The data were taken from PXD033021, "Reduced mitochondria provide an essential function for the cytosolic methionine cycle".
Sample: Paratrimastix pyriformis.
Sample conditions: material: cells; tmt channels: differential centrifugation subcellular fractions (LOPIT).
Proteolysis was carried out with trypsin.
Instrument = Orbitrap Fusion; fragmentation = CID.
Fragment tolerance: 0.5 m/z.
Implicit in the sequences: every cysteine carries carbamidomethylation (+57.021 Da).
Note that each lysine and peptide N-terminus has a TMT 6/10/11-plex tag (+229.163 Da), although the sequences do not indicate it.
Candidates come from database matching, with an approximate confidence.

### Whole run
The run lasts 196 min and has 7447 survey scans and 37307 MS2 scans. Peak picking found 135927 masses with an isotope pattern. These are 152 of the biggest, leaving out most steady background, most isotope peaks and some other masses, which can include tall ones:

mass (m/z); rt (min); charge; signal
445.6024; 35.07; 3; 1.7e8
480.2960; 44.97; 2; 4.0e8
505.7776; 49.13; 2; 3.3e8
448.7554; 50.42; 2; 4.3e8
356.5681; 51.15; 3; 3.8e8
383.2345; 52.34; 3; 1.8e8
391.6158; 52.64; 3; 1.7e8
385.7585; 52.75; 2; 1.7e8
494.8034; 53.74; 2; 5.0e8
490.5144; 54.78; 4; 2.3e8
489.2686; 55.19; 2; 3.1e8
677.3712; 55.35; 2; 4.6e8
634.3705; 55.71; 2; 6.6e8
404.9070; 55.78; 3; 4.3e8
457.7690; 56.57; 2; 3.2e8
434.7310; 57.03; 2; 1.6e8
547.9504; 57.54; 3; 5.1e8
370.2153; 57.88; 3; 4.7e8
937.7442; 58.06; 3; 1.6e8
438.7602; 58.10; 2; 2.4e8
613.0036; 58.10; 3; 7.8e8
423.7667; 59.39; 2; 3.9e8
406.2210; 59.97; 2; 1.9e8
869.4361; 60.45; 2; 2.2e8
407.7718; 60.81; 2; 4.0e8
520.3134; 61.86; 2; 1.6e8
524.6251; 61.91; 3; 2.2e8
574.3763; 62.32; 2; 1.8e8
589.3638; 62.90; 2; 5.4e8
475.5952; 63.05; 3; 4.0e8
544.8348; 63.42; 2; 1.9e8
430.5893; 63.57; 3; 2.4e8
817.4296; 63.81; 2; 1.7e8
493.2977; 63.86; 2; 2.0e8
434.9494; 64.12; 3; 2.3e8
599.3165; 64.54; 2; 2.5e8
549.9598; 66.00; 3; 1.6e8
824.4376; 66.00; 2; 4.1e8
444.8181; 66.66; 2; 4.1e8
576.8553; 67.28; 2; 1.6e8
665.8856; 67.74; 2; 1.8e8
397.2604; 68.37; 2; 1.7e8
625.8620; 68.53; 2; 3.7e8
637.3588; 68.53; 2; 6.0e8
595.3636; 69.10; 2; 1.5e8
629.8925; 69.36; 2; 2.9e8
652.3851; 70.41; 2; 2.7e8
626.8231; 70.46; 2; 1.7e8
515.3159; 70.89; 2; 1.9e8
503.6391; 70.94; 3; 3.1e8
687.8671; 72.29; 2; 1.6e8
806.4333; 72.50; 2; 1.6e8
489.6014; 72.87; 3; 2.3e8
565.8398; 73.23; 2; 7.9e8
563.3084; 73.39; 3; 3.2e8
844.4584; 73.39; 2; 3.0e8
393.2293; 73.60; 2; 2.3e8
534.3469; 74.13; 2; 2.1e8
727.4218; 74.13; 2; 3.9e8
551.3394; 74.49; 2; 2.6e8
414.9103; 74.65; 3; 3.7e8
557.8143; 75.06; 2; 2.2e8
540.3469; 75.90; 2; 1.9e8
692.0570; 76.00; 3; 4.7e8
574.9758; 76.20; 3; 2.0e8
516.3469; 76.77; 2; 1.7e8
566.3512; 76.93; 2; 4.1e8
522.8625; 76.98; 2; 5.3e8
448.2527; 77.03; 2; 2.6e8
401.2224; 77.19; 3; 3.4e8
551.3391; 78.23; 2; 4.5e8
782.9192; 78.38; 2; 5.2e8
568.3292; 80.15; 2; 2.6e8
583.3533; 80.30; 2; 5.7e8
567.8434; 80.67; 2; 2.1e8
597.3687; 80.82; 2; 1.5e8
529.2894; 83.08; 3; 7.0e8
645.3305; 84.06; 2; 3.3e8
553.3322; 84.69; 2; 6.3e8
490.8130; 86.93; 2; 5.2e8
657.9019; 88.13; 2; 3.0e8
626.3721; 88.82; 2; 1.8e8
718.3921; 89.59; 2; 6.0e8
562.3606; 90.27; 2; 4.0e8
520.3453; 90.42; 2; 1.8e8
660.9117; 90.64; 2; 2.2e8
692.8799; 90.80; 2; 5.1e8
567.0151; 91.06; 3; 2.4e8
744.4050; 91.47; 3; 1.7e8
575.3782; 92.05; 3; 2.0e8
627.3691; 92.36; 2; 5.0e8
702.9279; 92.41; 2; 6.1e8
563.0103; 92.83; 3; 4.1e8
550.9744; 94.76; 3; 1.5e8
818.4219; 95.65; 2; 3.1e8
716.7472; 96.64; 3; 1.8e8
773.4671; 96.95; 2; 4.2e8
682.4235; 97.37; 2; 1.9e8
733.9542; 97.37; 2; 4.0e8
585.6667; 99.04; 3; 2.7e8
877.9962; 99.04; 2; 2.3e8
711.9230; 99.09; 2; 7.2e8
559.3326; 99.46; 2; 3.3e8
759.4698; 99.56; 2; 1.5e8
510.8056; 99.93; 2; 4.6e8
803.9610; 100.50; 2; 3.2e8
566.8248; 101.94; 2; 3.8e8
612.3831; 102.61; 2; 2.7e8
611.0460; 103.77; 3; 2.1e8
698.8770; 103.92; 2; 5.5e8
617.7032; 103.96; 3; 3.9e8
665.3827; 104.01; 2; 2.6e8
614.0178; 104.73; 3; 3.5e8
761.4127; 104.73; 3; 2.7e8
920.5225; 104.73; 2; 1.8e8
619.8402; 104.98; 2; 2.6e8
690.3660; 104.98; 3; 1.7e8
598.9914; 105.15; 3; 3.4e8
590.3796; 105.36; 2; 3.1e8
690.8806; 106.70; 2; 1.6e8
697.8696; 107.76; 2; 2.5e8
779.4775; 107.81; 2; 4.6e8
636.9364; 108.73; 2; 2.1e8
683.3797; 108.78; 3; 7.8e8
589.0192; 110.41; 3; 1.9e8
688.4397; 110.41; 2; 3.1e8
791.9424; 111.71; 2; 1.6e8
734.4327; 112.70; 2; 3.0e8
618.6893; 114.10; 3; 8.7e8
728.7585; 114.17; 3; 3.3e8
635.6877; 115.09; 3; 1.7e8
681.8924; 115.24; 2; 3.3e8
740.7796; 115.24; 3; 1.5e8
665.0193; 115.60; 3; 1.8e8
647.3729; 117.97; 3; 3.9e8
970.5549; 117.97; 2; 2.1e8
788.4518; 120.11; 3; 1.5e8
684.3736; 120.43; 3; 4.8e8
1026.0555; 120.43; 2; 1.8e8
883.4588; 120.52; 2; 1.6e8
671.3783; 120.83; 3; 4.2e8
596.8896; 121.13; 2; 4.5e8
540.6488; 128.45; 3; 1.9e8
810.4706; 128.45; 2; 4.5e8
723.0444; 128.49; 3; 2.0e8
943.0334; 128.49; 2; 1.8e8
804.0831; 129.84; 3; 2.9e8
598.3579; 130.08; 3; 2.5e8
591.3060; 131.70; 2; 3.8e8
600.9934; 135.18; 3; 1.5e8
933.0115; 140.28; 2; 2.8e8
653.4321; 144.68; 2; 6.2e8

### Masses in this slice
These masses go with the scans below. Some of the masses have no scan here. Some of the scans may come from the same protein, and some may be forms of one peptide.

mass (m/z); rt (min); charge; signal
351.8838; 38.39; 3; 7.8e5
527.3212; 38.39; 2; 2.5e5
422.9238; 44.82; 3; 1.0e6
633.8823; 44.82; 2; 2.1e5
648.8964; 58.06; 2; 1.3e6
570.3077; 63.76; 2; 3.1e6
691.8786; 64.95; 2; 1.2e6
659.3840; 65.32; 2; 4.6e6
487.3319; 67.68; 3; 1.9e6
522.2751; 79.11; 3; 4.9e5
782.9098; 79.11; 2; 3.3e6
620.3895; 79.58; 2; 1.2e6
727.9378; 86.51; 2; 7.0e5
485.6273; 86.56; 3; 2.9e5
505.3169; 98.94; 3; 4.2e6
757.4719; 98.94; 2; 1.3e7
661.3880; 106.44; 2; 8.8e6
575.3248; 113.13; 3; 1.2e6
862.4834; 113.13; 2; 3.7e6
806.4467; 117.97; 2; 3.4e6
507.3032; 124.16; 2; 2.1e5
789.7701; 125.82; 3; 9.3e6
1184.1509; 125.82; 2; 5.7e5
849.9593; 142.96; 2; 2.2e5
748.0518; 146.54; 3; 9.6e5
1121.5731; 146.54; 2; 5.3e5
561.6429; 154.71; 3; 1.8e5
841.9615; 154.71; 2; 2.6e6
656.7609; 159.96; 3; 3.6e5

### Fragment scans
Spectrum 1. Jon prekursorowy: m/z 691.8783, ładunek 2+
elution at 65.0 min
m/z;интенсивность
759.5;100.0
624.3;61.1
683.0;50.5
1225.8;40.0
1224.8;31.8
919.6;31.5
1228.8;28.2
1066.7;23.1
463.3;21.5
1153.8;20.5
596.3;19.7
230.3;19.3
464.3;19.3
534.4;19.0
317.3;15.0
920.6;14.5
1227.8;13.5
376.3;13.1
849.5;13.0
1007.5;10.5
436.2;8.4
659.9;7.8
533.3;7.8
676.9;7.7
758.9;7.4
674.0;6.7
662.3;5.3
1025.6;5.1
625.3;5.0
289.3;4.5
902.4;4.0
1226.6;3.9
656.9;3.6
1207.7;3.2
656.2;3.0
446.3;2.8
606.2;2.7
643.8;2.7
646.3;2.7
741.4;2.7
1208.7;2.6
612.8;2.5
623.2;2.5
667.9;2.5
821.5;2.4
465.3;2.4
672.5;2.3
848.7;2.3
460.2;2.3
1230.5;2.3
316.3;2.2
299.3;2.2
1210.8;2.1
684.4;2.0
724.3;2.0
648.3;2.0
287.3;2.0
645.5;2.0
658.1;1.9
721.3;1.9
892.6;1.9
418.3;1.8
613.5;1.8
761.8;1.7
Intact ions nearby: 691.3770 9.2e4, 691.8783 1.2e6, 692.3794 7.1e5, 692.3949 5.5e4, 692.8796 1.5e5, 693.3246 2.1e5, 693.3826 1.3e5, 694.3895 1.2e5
Peak labels: 376.3 = y1 +K, 463.3 = y2 +S, 534.4 = y3 +A, 759.5 = y5 +PQ, 919.6 = y6 +C, 1066.7 = y7 +F, 317.3 = b1 +S, 464.3 = b2 +F, 624.3 = b3 +C, 849.5 = b5 +PQ, 1007.5 = b7 +AS, 645.5 = y4-NH3, 741.4 = y5-H2O, 446.3 = b2-H2O, 289.3 = a1, 436.2 = a2, 596.3 = a3, 821.5 = a5, 683.0 = p-H2O^2, 465.3 = b2 13C, 625.3 = b3 13C, 920.6 = y6 13C
Rank 1: SFCPQASK
Match probability: 0.99
Other candidates: none close
Source protein: Cell wall regulatory locus protein (PAPYR_3051, A0ABQ8UNN9)

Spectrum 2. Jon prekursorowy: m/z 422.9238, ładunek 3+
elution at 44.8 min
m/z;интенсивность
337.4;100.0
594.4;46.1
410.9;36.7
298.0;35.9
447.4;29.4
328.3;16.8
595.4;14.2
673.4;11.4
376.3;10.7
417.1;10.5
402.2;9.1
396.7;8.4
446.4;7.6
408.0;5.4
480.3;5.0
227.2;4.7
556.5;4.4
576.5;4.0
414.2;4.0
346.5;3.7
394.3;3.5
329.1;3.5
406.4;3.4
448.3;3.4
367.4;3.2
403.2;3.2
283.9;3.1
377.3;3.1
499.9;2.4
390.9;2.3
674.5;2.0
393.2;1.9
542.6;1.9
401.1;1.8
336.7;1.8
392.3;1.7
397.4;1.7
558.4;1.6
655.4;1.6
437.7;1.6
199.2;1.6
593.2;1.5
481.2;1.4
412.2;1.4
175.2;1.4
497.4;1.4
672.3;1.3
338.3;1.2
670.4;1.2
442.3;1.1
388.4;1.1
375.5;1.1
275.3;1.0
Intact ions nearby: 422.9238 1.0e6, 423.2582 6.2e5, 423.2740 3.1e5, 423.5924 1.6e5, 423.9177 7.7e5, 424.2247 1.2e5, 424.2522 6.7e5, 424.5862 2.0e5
Peak labels: 376.3 = y1 +K, 447.4 = y2 +A, 673.4 = y4 +PE, 337.4 = y4^2, 394.3 = y5^2 +N, 367.4 = b1 +H, 480.3 = b2 +L, 594.4 = b3 +N, 298.0 = b3^2, 346.5 = b4^2 +P, 410.9 = b5^2 +E, 446.4 = b6^2 +A, 328.3 = y4-H2O^2, 402.2 = b5-NH3^2 or b5-H2O^2, 417.1 = p-H2O^3, 377.3 = y1 13C, 448.3 = y2 13C, 481.2 = b2 13C, 595.4 = b3 13C
Rank 1: HLNPEAK
Match probability: 0.99
Other candidates: none close
Source protein: Vesicle-fusing ATPase (PAPYR_9960, A0ABQ8UCR1)

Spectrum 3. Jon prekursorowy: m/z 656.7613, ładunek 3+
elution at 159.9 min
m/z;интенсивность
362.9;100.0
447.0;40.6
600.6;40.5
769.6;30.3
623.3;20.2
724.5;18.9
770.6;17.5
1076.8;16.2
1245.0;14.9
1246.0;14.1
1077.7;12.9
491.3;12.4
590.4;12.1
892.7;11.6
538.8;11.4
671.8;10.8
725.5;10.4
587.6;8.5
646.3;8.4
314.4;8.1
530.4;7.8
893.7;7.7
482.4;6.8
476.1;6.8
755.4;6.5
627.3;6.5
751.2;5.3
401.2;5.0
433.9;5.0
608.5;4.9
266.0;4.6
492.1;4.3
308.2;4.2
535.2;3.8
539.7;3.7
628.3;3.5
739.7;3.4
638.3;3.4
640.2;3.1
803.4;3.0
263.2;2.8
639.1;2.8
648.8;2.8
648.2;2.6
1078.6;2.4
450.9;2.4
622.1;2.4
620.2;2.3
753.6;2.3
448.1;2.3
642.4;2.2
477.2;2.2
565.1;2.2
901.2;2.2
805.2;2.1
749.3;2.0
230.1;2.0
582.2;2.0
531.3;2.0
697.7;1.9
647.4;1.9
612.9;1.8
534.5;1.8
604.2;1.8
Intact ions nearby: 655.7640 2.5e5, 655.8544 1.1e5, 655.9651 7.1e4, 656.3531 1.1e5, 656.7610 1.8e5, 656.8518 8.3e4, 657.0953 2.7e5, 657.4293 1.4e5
Peak labels: 530.4 = y3 +PGK, 266.0 = y3^2, 627.3 = y4 +P, 314.4 = y4^2, 724.5 = y5 +P, 362.9 = y5^2, 892.7 = y7 +PA, 447.0 = y7^2, 600.6 = y10^2 +PPL, 769.6 = b5, 482.4 = b7^2 +PP, 1076.8 = b8 +L, 538.8 = b8^2, 587.6 = b9^2 +P, 1245.0 = b10 +A, 623.3 = b10^2, 671.8 = b11^2 +P, 531.3 = y3 13C, 628.3 = y4 13C, 725.5 = y5 13C, 770.6 = b5 13C, 893.7 = y7 13C, 1077.7 = b8 13C, 1246.0 = b10 13C
Rank 1: LLSLLPPLPAPPPGK
Match probability: 0.90
Other candidates: none close
Source protein: Cell wall regulatory locus protein (PAPYR_3051, A0ABQ8UNN9)

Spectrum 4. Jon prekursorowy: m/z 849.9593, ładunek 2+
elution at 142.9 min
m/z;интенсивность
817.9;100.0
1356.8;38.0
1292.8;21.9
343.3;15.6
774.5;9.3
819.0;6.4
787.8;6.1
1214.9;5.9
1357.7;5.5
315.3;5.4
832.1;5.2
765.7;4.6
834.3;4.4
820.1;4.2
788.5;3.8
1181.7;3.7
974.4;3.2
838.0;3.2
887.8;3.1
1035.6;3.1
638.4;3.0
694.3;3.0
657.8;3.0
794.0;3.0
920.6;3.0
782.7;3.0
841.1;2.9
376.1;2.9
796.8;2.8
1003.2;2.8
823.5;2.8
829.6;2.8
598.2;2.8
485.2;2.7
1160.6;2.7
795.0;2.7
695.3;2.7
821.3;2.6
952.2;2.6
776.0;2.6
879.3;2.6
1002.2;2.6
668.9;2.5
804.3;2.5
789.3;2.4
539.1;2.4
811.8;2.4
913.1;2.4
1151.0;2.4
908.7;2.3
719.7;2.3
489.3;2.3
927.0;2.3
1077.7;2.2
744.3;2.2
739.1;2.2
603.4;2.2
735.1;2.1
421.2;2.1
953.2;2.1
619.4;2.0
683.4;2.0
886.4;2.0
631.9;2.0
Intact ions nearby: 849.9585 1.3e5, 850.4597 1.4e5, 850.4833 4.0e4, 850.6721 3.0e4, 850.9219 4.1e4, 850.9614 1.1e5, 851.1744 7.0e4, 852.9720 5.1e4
Peak labels: 485.2 = y3 +M[+15.9949]YR, 974.4 = y7, 1160.6 = y9 +VS, 1356.8 = y11 +PV, 343.3 = b1 +I, 638.4 = b4 +PVV, 315.3 = a1, 1357.7 = y11 13C
Rank 1: IPVVSNLFDM[+15.9949]YR
Match probability: 0.95
Other candidates: none close
Source protein: Uncharacterized protein (PAPYR_8664, A0ABQ8UA89)

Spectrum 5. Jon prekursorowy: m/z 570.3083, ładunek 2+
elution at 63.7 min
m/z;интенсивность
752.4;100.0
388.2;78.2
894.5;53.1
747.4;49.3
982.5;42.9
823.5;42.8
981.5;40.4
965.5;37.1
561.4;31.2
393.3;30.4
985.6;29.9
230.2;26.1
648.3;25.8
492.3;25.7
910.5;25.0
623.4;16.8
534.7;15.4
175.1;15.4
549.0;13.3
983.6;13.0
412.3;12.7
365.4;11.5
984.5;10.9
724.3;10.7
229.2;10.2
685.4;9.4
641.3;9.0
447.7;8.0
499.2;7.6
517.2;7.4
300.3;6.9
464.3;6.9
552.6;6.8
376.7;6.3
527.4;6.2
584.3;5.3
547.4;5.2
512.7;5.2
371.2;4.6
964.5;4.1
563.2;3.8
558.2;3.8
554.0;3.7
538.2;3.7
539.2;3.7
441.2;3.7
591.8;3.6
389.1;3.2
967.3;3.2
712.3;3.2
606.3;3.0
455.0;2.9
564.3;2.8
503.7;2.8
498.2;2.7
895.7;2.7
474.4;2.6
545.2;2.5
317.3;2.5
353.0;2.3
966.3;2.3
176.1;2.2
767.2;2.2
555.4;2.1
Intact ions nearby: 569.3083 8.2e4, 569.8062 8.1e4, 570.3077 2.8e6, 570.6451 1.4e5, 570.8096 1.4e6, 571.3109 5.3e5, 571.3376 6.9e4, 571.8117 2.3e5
Peak labels: 175.1 = y1 +R, 317.3 = y3 +AA, 388.2 = y4 +A, 517.2 = y5 +E, 648.3 = y6 +M, 747.4 = y7 +V, 393.3 = b1 +Y, 492.3 = b2 +V, 623.4 = b3 +M, 752.4 = b4 +E, 823.5 = b5 +A, 894.5 = b6 +A, 965.5 = b7 +A, 229.2 = y2-NH3, 300.3 = y3-NH3, 371.2 = y4-NH3, 499.2 = y5-H2O, 474.4 = b2-H2O, 464.3 = a2, 365.4 = a1 or y7-H2O^2, 561.4 = p-H2O^2, 389.1 = y4 13C
Rank 1: YVMEAAAR
Match probability: 0.99
Other candidates: none close
Source protein: Cell wall regulatory locus protein (PAPYR_3051, A0ABQ8UNN9)

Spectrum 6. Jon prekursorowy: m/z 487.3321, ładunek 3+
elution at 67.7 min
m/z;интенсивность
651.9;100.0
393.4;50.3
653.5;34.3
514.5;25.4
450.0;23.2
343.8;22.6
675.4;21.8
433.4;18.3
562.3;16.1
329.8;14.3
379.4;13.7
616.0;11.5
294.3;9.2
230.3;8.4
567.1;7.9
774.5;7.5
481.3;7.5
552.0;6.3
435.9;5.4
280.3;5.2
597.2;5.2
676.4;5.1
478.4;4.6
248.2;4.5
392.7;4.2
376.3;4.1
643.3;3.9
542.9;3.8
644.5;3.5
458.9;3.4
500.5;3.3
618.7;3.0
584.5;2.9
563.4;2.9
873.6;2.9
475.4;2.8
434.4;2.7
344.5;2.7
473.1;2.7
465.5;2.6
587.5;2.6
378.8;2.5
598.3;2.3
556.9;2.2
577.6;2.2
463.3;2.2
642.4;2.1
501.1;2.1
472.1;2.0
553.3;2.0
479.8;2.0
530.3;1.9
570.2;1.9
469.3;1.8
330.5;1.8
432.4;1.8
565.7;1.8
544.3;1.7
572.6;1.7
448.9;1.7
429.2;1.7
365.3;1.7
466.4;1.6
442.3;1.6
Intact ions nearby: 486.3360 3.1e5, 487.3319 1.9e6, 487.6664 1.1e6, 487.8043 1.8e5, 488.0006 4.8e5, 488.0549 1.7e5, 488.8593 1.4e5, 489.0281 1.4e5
Peak labels: 376.3 = y1 +K, 433.4 = y2 +G, 562.3 = y3 +E, 675.4 = y4 +L, 774.5 = y5 +V, 873.6 = y6 +V, 587.5 = b1 +K, 294.3 = b1^2, 343.8 = b2^2 +V, 393.4 = b3^2 +V, 450.0 = b4^2 +L, 514.5 = b5^2 +E, 542.9 = b6^2 +G, 434.4 = y2 13C, 563.4 = y3 13C, 676.4 = y4 13C
Rank 1: KVVLEGK
Match probability: 0.99
Other candidates: none close
Source protein: Vesicle-fusing ATPase (PAPYR_9960, A0ABQ8UCR1)

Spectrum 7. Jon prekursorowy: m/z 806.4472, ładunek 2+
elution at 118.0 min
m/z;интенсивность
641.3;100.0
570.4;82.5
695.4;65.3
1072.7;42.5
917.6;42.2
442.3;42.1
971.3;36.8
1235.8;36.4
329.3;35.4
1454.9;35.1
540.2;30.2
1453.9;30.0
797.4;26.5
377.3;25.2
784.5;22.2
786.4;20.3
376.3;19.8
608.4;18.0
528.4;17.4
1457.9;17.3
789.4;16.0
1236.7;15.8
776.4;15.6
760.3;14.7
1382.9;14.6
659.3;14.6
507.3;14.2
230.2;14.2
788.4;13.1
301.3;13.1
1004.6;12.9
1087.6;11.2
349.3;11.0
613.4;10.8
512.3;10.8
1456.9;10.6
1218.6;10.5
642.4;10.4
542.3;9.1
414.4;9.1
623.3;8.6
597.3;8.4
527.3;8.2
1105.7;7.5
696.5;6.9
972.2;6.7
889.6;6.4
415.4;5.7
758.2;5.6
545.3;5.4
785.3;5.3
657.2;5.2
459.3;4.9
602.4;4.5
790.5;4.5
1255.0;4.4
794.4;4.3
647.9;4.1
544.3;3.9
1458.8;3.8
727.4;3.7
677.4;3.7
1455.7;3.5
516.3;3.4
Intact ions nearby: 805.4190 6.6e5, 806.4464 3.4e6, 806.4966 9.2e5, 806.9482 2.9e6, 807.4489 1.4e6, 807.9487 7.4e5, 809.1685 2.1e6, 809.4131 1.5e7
Peak labels: 376.3 = y1 +K, 507.3 = y2 +M, 608.4 = y3 +T, 695.4 = y4 +S, 971.3 = y6 +YI, 1072.7 = y7 +T, 1235.8 = y8 +Y, 377.3 = b1 +F, 540.2 = b2 +Y, 641.3 = b3 +T, 917.6 = b5 +YI, 1004.6 = b6 +S, 1105.7 = b7 +T, 677.4 = y4-H2O, 623.3 = b3-H2O, 786.4 = b4-H2O, 1087.6 = b7-H2O, 349.3 = a1, 512.3 = a2, 613.4 = a3, 889.6 = a5, 1218.6 = b8-H2O or y8-NH3, 797.4 = p-H2O^2, 642.4 = b3 13C, 696.5 = y4 13C, 972.2 = y6 13C
Rank 1: FYTYISTMK
Match probability: 0.99
Other candidates: none close
Source protein: Cell wall regulatory locus protein (PAPYR_3051, A0ABQ8UNN9)

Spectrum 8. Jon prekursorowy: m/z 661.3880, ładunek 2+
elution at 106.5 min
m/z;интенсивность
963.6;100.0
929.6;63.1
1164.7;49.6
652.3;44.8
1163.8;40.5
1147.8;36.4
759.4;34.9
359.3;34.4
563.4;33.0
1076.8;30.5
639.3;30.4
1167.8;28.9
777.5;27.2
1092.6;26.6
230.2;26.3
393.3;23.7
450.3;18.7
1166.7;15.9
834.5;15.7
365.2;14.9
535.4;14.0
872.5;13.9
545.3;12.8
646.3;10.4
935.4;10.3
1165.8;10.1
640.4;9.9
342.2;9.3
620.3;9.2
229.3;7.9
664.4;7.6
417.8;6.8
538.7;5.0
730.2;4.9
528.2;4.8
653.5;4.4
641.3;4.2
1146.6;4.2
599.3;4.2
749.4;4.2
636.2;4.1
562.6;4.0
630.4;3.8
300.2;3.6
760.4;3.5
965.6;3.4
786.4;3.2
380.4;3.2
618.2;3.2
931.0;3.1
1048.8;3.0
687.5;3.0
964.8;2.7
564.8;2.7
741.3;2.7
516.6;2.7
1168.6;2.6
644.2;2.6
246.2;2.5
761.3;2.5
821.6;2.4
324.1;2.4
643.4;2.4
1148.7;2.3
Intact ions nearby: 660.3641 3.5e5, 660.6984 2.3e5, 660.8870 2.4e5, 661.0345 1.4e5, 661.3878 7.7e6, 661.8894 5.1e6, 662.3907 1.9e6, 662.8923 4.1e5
Peak labels: 246.2 = y2 +AR, 359.3 = y3 +L, 545.3 = y5 +GE, 759.4 = y7 +TL, 380.4 = y7^2, 872.5 = y8 +L, 929.6 = y9 +G, 393.3 = b1 +Y, 450.3 = b2 +G, 563.4 = b3 +L, 664.4 = b4 +T, 777.5 = b5 +L, 834.5 = b6 +G, 963.6 = b7 +E, 1076.8 = b8 +L, 1147.8 = b9 +A, 342.2 = y3-NH3, 646.3 = b4-H2O, 365.2 = a1, 535.4 = a3, 652.3 = p-H2O^2, 760.4 = y7 13C, 964.8 = b7 13C, 1148.7 = b9 13C
Rank 1: YGLTLGELAR
Match probability: 0.99
Other candidates: none close
Source protein: Cell wall regulatory locus protein (PAPYR_3051, A0ABQ8UNN9)

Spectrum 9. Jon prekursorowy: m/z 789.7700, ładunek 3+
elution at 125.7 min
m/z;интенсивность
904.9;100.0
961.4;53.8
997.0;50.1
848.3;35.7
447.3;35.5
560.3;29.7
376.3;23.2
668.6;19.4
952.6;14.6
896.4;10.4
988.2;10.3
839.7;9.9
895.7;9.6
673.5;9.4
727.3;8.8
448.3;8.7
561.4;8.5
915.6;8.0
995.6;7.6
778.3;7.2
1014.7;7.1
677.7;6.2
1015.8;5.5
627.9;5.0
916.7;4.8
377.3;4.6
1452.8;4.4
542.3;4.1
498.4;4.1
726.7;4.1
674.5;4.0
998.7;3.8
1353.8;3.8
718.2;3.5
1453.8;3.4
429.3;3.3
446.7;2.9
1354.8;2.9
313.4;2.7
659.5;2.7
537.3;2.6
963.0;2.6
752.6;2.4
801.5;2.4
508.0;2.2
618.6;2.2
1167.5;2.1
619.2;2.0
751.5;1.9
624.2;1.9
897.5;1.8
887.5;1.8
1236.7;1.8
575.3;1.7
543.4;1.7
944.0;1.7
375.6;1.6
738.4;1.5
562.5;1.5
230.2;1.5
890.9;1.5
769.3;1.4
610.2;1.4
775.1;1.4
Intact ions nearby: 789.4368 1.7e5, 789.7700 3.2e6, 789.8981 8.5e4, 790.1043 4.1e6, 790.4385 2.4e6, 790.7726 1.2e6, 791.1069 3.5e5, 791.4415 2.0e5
Peak labels: 376.3 = y1 +K, 447.3 = y2 +A, 560.3 = y3 +L, 673.5 = y4 +L, 801.5 = y5 +Q, 915.6 = y6 +N, 1014.7 = y7 +V, 508.0 = y7^2, 537.3 = b3 +GSY, 738.4 = b6 +SGG, 896.4 = b8 +TG, 995.6 = b9 +V, 1167.5 = b11 +GD, 627.9 = b12^2 +S, 1353.8 = b13 +V, 1452.8 = b14 +V, 727.3 = b14^2, 848.3 = b16^2 +NQ, 904.9 = b17^2 +L, 961.4 = b18^2 +L, 997.0 = b19^2 +A, 429.3 = y2-H2O, 542.3 = y3-H2O, 668.6 = b13-H2O^2, 895.7 = b17-H2O^2, 377.3 = y1 13C, 448.3 = y2 13C, 543.4 = y3-H2O 13C, 561.4 = y3 13C, 674.5 = y4 13C, 916.7 = y6 13C, 1015.8 = y7 13C, 1354.8 = b13 13C, 1453.8 = b14 13C
Rank 1: GSYSGGTGVGDSVVNQLLAK
Match probability: 0.99
Other candidates: none close
Source protein: Vesicle-fusing ATPase (PAPYR_9960, A0ABQ8UCR1)

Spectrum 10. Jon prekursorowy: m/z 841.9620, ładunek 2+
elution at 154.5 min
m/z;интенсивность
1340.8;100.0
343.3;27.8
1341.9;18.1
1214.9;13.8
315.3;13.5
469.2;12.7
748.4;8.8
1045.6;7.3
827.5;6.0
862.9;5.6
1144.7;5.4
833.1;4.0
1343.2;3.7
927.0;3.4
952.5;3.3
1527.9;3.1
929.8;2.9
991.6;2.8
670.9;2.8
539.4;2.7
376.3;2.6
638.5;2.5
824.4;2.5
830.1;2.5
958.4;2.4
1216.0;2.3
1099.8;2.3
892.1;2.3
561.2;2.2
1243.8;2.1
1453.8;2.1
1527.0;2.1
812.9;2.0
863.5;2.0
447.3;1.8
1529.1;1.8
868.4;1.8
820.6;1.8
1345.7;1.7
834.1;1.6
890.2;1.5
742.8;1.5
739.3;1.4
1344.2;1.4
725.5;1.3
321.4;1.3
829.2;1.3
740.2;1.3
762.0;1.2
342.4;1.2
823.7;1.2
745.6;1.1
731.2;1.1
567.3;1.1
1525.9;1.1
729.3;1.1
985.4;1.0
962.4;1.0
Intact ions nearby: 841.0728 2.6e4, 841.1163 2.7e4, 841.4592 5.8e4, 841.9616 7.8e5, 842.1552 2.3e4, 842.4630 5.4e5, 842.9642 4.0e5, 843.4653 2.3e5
Relative to scan 4, this peptide measures about 15.99 Da lighter. Recurring here: scan 4's b1 and b4. Moved by the same mass: scan 4's y3 to 469.2, y7 to 958.4, y9 to 1144.7, y11 to 1340.8.
Peak labels: 469.2 = y3 +MYR, 958.4 = y7, 1045.6 = y8 +S, 1144.7 = y9 +V, 1243.8 = y10 +V, 1340.8 = y11 +P, 670.9 = y11^2, 343.3 = b1 +I, 539.4 = b3 +PV, 638.5 = b4 +V, 952.5 = b7 +SNL, 1099.8 = b8 +F, 1214.9 = b9 +D, 827.5 = y6-NH3, 315.3 = a1, 833.1 = p-H2O^2, 1216.0 = b9 13C, 1341.9 = y11 13C
Rank 1: IPVVSNLFDMYR
Match probability: 0.99
Other candidates: none close
Source protein: Uncharacterized protein (PAPYR_8664, A0ABQ8UA89)

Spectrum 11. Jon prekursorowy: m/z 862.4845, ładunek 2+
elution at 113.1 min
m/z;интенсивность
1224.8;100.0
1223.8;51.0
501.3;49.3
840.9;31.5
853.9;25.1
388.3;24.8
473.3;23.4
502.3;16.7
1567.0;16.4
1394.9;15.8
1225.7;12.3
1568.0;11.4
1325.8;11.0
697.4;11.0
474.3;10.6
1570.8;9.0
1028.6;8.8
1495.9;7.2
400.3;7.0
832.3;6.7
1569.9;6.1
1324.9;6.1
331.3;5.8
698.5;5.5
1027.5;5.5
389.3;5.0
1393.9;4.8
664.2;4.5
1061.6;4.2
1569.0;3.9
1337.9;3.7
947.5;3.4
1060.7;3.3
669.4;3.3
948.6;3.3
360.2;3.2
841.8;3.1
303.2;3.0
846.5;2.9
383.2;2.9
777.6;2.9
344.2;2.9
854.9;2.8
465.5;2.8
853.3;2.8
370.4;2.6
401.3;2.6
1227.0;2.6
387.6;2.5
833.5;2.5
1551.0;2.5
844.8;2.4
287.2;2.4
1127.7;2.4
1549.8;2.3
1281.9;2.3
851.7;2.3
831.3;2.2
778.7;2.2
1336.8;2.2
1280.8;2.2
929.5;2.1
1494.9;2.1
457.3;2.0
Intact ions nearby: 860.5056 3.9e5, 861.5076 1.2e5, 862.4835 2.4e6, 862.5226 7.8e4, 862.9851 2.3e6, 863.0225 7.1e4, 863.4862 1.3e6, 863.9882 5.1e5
Peak labels: 400.3 = y4, 664.2 = y6 +YT, 777.6 = y7 +L, 1027.5 = y9 +YS, 1336.8 = y12 +LPV, 331.3 = b1 +T, 388.3 = b2 +G, 697.4 = b5 +LPV, 947.5 = b7 +YS, 1060.7 = b8 +L, 1324.9 = b10 +YT, 1549.8 = b13 +PAG, 383.2 = y4-NH3, 846.5 = y8-H2O, 370.4 = b2-H2O, 929.5 = b7-H2O, 360.2 = a2, 473.3 = a3, 501.3 = y5 or b3, 1223.8 = y11 or b9, 401.3 = y4 13C, 698.5 = b5 13C
Rank 1: TGLPVYSLYTPAGR
Match probability: 0.99
Other candidates: none close
Source protein: Cell wall regulatory locus protein (PAPYR_3051, A0ABQ8UNN9)

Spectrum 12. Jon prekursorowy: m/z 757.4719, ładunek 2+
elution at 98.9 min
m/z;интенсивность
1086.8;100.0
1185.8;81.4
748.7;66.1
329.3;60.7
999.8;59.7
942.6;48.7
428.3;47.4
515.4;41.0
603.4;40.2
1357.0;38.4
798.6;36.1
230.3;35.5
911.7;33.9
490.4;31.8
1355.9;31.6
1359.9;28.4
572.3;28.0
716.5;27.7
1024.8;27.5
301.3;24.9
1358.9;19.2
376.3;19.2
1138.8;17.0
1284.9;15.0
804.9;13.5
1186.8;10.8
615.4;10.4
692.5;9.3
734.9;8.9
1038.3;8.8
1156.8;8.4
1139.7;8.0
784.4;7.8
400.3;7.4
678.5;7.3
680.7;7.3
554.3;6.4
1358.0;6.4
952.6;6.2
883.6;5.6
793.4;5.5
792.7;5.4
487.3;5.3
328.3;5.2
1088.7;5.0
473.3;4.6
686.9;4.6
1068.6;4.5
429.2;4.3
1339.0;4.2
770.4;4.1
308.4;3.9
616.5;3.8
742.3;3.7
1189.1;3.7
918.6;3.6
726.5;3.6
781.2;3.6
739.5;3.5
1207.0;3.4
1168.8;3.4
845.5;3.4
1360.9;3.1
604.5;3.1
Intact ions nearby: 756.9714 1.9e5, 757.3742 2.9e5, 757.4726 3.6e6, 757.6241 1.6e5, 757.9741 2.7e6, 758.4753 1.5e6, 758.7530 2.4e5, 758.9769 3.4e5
Peak labels: 376.3 = y1 +K, 490.4 = y2 +N, 603.4 = y3 +L, 716.5 = y4 +I, 845.5 = y5 +E, 942.6 = y6 +P, 999.8 = y7 +G, 1086.8 = y8 +S, 1185.8 = y9 +V, 329.3 = b1 +V, 428.3 = b2 +V, 515.4 = b3 +S, 572.3 = b4 +G, 798.6 = b6 +PE, 911.7 = b7 +I, 1024.8 = b8 +L, 1138.8 = b9 +N, 473.3 = y2-NH3, 1068.6 = y8-H2O, 1168.8 = y9-NH3, 554.3 = b4-H2O, 301.3 = a1, 400.3 = a2, 487.3 = a3, 883.6 = a7, 748.7 = p-H2O^2, 429.2 = b2 13C, 604.5 = y3 13C, 1139.7 = b9 13C, 1186.8 = y9 13C
Rank 1: VVSGPEILNK
Match probability: 0.99
Other candidates: none close
Source protein: Vesicle-fusing ATPase (PAPYR_9960, A0ABQ8UCR1)

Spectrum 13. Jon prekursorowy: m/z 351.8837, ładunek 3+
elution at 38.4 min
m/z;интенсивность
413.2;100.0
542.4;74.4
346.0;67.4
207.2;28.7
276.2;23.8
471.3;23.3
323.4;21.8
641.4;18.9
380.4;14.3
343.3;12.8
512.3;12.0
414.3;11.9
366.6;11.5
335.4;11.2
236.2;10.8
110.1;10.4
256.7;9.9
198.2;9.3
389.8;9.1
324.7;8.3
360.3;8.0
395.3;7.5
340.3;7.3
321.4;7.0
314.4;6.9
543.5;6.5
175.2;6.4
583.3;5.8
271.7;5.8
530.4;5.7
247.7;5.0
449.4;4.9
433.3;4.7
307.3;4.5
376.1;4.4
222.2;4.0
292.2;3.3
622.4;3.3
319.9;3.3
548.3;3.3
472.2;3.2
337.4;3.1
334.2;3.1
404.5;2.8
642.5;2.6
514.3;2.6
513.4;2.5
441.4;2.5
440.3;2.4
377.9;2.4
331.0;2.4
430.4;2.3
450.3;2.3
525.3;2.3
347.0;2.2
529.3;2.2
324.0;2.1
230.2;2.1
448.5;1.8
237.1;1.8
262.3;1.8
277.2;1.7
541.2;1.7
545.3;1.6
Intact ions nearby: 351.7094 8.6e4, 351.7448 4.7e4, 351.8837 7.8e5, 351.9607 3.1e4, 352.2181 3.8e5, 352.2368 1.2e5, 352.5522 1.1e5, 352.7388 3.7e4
Peak labels: 175.2 = y1 +R, 276.2 = y2 +T, 413.2 = y3 +H, 207.2 = y3^2, 512.3 = y4 +V, 256.7 = y4^2, 583.3 = y5 +A, 292.2 = y5^2, 343.3 = b1 +L, 471.3 = b2 +Q, 236.2 = b2^2, 542.4 = b3 +A, 641.4 = b4 +V, 389.8 = b5^2 +H, 440.3 = b6^2 +T, 525.3 = b3-NH3, 346.0 = p-H2O^3, 110.1 = Imm-H, 414.3 = y3 13C, 472.2 = b2 13C, 513.4 = y4 13C, 543.5 = b3 13C, 642.5 = b4 13C
Rank 1: LQAVHTR
Match probability: 0.99
Other candidates: none close
Source protein: Vesicle-fusing ATPase (PAPYR_9960, A0ABQ8UCR1)

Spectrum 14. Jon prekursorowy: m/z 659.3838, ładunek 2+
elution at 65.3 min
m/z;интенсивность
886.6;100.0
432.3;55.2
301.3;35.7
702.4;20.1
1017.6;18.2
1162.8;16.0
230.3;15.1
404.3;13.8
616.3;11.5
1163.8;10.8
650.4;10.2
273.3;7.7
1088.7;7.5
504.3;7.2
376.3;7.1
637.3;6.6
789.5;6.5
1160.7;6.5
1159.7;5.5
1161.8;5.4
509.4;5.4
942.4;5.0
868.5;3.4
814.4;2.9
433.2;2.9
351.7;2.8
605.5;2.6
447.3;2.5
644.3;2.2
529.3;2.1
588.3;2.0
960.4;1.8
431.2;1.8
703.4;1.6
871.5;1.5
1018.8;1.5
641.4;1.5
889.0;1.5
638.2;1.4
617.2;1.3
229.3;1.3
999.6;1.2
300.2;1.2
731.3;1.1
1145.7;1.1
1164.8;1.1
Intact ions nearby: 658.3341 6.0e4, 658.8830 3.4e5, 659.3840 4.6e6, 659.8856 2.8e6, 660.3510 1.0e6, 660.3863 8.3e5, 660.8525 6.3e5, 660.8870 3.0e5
Peak labels: 376.3 = y1 +K, 447.3 = y2 +A, 504.3 = y3 +G, 605.5 = y4 +T, 702.4 = y5 +P, 351.7 = y5^2, 789.5 = y6 +S, 886.6 = y7 +P, 1017.6 = y8 +M, 509.4 = y8^2, 301.3 = b1 +A, 432.3 = b2 +M, 529.3 = b3 +P, 616.3 = b4 +S, 814.4 = b6 +PT, 871.5 = b7 +G, 942.4 = b8 +A, 868.5 = y7-H2O, 273.3 = a1, 404.3 = a2, 650.4 = p-H2O^2, 433.2 = b2 13C, 617.2 = b4 13C, 703.4 = y5 13C
Rank 1: AMPSPTGAK
Match probability: 0.99
Other candidates: none close
Source protein: Uncharacterized protein (PAPYR_8664, A0ABQ8UA89)

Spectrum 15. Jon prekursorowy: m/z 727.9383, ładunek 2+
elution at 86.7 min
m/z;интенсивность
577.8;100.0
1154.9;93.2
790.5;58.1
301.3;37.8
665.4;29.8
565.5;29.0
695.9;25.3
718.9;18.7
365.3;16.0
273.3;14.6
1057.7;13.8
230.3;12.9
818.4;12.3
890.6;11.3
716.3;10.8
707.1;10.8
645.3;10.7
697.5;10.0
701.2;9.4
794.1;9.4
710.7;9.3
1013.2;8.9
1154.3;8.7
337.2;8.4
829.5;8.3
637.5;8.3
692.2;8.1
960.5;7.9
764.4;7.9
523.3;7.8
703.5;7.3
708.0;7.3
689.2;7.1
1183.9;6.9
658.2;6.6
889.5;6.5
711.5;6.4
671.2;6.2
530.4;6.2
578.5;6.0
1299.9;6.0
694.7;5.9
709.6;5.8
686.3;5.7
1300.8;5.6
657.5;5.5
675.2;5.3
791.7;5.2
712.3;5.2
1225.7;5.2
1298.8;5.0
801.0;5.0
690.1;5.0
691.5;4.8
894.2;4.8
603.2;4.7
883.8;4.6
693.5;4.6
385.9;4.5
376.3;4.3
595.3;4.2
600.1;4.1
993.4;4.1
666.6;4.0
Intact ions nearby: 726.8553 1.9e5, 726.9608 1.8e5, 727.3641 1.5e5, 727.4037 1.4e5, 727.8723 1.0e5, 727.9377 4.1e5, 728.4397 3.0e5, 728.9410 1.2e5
Peak labels: 565.5 = y5, 693.5 = y7 +GA, 790.5 = y8 +P, 889.5 = y9 +V, 960.5 = y10 +A, 1057.7 = y11 +P, 1154.9 = y12 +P, 577.8 = y12^2, 301.3 = b1 +A, 665.4 = b5, 890.6 = b8 +PGA, 1183.9 = b11 +PPV, 273.3 = a1, 637.5 = a5, 718.9 = p-H2O^2
Rank 1: APPAVPGAPPVPR
Match probability: 0.99
Other candidates: none close
Source protein: Cell wall regulatory locus protein (PAPYR_3051, A0ABQ8UNN9)

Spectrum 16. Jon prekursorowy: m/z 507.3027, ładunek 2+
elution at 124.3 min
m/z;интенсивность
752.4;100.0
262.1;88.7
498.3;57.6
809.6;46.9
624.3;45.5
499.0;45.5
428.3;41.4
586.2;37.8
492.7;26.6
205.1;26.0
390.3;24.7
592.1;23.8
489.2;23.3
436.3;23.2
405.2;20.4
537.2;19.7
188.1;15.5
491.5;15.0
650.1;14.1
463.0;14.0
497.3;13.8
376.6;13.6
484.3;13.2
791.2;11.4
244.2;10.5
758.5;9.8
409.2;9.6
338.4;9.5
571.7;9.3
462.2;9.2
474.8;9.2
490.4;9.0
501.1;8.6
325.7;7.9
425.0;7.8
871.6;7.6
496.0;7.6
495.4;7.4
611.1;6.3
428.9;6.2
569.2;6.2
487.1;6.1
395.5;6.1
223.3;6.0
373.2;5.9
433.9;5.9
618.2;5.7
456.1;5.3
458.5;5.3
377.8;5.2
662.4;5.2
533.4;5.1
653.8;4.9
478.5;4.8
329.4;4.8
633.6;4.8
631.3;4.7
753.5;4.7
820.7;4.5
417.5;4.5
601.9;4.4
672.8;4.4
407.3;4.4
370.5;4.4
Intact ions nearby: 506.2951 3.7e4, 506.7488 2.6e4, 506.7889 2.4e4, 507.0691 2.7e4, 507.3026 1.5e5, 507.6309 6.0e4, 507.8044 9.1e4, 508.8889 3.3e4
Peak labels: 205.1 = y1 +W, 262.1 = y2 +G, 390.3 = y3 +Q, 489.2 = y4 +V, 586.2 = y5 +P, 428.3 = b2 +VV, 624.3 = b4 +PV, 752.4 = b5 +Q, 809.6 = b6 +G, 188.1 = y1-NH3, 244.2 = y2-H2O, 569.2 = y5-NH3, 497.3 = a3, 498.3 = p-H2O^2, 490.4 = y4 13C, 753.5 = b5 13C
Rank 1: VVPVQGW
Match probability: 0.99
Other candidates: none close
Source protein: Cell wall regulatory locus protein (PAPYR_3051, A0ABQ8UNN9)

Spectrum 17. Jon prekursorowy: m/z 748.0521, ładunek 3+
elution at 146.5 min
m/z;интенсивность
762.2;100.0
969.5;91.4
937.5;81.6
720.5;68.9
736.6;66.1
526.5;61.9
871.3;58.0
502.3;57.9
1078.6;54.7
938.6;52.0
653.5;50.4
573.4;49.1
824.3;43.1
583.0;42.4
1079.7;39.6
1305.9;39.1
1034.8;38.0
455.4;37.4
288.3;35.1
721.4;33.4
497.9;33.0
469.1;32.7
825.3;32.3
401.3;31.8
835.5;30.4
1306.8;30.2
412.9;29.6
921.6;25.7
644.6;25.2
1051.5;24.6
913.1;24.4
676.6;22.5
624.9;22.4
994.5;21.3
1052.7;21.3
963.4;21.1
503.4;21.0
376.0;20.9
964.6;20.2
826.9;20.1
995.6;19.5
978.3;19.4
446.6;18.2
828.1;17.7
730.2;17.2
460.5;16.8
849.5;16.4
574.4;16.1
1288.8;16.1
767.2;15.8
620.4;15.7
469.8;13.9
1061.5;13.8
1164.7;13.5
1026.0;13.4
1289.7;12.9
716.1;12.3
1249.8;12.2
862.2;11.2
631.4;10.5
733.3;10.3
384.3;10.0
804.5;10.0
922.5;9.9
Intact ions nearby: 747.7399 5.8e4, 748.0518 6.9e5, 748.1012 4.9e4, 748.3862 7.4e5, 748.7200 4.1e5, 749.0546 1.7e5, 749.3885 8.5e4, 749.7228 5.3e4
Peak labels: 288.3 = y2 +LR, 401.3 = y3 +I, 502.3 = y4 +T, 573.4 = y5 +A, 720.5 = y6 +F, 849.5 = y7 +E, 963.4 = y8 +N, 1078.6 = y9 +D, 624.9 = y11^2 +GL, 653.5 = y12^2 +G, 620.4 = b3 +FEN, 767.2 = b4 +M[+15.9949], 824.3 = b5 +G, 412.9 = b5^2, 937.5 = b6 +I, 994.5 = b7 +G, 1051.5 = b8 +G, 1164.7 = b9 +L, 583.0 = b9^2, 762.2 = b12^2 +DNE, 835.5 = b13^2 +F, 871.3 = b14^2 +A, 921.6 = b15^2 +T, 978.3 = b16^2 +I, 1034.8 = b17^2 +L, 1061.5 = y9-NH3, 644.6 = y12-H2O^2, 631.4 = b10-H2O^2, 384.3 = y3-NH3 or b4^2, 503.4 = y4 13C, 574.4 = y5 13C, 721.4 = y6 13C, 938.6 = b6 13C, 1079.7 = y9 13C
Rank 1: FENM[+15.9949]GIGGLDNEFATILR
Match probability: 0.99
Other candidates: none close
Source protein: Vesicle-fusing ATPase (PAPYR_9960, A0ABQ8UCR1)

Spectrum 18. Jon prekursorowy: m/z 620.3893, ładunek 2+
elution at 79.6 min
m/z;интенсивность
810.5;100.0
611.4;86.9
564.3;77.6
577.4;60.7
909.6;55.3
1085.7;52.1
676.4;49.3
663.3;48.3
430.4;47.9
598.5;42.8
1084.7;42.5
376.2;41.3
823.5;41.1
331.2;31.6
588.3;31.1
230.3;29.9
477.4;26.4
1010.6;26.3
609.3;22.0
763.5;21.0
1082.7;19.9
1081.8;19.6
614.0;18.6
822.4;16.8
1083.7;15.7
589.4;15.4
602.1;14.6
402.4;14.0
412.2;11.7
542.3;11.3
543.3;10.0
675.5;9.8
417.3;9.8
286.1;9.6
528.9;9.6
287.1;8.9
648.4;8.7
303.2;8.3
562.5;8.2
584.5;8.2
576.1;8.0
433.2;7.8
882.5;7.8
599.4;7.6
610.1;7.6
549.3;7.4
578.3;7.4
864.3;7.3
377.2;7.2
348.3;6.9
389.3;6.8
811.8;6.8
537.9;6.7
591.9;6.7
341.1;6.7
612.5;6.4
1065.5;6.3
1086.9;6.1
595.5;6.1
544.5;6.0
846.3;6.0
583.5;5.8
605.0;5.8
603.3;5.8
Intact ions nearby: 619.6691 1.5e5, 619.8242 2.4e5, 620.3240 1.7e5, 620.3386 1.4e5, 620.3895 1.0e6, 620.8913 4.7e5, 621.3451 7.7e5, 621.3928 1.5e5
Peak labels: 376.2 = y1 +K, 477.4 = y2 +T, 564.3 = y3 +S, 663.3 = y4 +V, 810.5 = y5 +F, 909.6 = y6 +V, 331.2 = b1 +T, 430.4 = b2 +V, 577.4 = b3 +F, 676.4 = b4 +V, 763.5 = b5 +S, 864.3 = b6 +T, 412.2 = b2-H2O, 303.2 = a1, 402.4 = a2, 549.3 = a3, 648.4 = a4, 611.4 = p-H2O^2, 377.2 = y1 13C, 578.3 = b3 13C
Rank 1: TVFVSTK
Match probability: 0.99
Other candidates: none close
Source protein: Cell wall regulatory locus protein (PAPYR_3051, A0ABQ8UNN9)

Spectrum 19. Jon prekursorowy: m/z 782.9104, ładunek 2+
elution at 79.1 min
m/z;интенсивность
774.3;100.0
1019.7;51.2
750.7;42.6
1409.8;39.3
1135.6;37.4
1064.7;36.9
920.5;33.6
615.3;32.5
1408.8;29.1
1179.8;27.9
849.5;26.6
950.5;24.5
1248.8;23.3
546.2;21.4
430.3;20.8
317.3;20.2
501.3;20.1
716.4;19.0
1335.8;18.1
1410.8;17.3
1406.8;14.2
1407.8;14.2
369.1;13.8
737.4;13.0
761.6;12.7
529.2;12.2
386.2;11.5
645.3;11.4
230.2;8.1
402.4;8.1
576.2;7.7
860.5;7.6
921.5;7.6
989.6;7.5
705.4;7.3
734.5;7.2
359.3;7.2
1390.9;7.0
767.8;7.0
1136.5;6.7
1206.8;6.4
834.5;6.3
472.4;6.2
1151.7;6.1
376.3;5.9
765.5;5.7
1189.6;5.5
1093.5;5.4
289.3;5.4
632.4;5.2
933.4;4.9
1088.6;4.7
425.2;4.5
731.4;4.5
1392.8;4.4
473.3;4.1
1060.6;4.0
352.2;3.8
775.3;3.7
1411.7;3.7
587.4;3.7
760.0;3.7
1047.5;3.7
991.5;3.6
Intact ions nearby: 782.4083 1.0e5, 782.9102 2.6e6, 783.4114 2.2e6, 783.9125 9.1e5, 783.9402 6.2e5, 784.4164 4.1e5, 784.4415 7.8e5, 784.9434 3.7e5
Peak labels: 386.2 = y3 +PNR, 546.2 = y4 +C, 645.3 = y5 +V, 716.4 = y6 +A, 950.5 = y8 +YA, 1064.7 = y9 +N, 1135.6 = y10 +A, 1248.8 = y11 +L, 317.3 = b1 +S, 430.3 = b2 +L, 501.3 = b3 +A, 615.3 = b4 +N, 849.5 = b6 +YA, 920.5 = b7 +A, 1019.7 = b8 +V, 1179.8 = b9 +C, 1390.9 = b11 +PN, 369.1 = y3-NH3, 529.2 = y4-NH3, 933.4 = y8-NH3, 1047.5 = y9-NH3, 761.6 = b5-NH3, 402.4 = a2, 587.4 = a4, 991.5 = a8, 1151.7 = a9, 774.3 = p-H2O^2, 921.5 = b7 13C, 1136.5 = y10 13C
Rank 1: SLANYAAVCPNR
Match probability: 0.99
Other candidates: none close
Source protein: Uncharacterized protein (PAPYR_8664, A0ABQ8UA89)

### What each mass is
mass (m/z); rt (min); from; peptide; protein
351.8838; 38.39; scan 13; LQAVHTR; Vesicle-fusing ATPase (A0ABQ8UCR1)
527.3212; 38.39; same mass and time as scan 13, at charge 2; LQAVHTR; Vesicle-fusing ATPase (A0ABQ8UCR1)
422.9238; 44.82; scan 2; HLNPEAK; Vesicle-fusing ATPase (A0ABQ8UCR1)
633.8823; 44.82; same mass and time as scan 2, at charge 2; HLNPEAK; Vesicle-fusing ATPase (A0ABQ8UCR1)
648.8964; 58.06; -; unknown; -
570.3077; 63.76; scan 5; YVMEAAAR; Cell wall regulatory locus protein (A0ABQ8UNN9)
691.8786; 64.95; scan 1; SFCPQASK; Cell wall regulatory locus protein (A0ABQ8UNN9)
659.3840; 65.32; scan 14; AMPSPTGAK; Uncharacterized protein (A0ABQ8UA89)
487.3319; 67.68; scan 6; KVVLEGK; Vesicle-fusing ATPase (A0ABQ8UCR1)
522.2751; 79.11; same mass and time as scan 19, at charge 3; SLANYAAVCPNR; Uncharacterized protein (A0ABQ8UA89)
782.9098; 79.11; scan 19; SLANYAAVCPNR; Uncharacterized protein (A0ABQ8UA89)
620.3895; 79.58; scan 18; TVFVSTK; Cell wall regulatory locus protein (A0ABQ8UNN9)
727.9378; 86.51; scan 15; APPAVPGAPPVPR; Cell wall regulatory locus protein (A0ABQ8UNN9)
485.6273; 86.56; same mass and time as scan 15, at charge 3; APPAVPGAPPVPR; Cell wall regulatory locus protein (A0ABQ8UNN9)
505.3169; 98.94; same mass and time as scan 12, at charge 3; VVSGPEILNK; Vesicle-fusing ATPase (A0ABQ8UCR1)
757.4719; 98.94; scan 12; VVSGPEILNK; Vesicle-fusing ATPase (A0ABQ8UCR1)
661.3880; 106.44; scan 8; YGLTLGELAR; Cell wall regulatory locus protein (A0ABQ8UNN9)
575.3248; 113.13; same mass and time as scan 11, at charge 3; TGLPVYSLYTPAGR; Cell wall regulatory locus protein (A0ABQ8UNN9)
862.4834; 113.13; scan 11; TGLPVYSLYTPAGR; Cell wall regulatory locus protein (A0ABQ8UNN9)
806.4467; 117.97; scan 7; FYTYISTMK; Cell wall regulatory locus protein (A0ABQ8UNN9)
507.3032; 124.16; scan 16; VVPVQGW; Cell wall regulatory locus protein (A0ABQ8UNN9)
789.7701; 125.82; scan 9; GSYSGGTGVGDSVVNQLLAK; Vesicle-fusing ATPase (A0ABQ8UCR1)
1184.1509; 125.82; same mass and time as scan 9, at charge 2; GSYSGGTGVGDSVVNQLLAK; Vesicle-fusing ATPase (A0ABQ8UCR1)
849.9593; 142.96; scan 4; IPVVSNLFDM[+15.9949]YR; Uncharacterized protein (A0ABQ8UA89)
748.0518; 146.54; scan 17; FENM[+15.9949]GIGGLDNEFATILR; Vesicle-fusing ATPase (A0ABQ8UCR1)
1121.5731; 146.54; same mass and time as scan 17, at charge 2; FENM[+15.9949]GIGGLDNEFATILR; Vesicle-fusing ATPase (A0ABQ8UCR1)
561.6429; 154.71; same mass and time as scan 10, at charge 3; IPVVSNLFDMYR; Uncharacterized protein (A0ABQ8UA89)
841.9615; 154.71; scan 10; IPVVSNLFDMYR; Uncharacterized protein (A0ABQ8UA89)
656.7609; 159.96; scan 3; LLSLLPPLPAPPPGK; Cell wall regulatory locus protein (A0ABQ8UNN9)

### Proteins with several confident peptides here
- Scans 1, 3, 5, 7, 8, 11, 15, 16 and 18: 9 peptides of Cell wall regulatory locus protein (PAPYR_3051, A0ABQ8UNN9). These scans cover residues 141-154, 179-195, 235-244, 258-264, 353-360, 849-861, 1088-1094 and 1555-1569 of its 1778 residues.
- Scans 2, 6, 9, 12, 13 and 17: 6 peptides of Vesicle-fusing ATPase (PAPYR_9960, A0ABQ8UCR1). These scans cover residues 300-306, 345-351, 549-555, 660-677, 729-738 and 783-802 of its 862 residues.
- Scans 4, 10, 14 and 19: 3 peptides of Uncharacterized protein (PAPYR_8664, A0ABQ8UA89). These scans cover residues 166-177 and 215-235 of its 456 residues.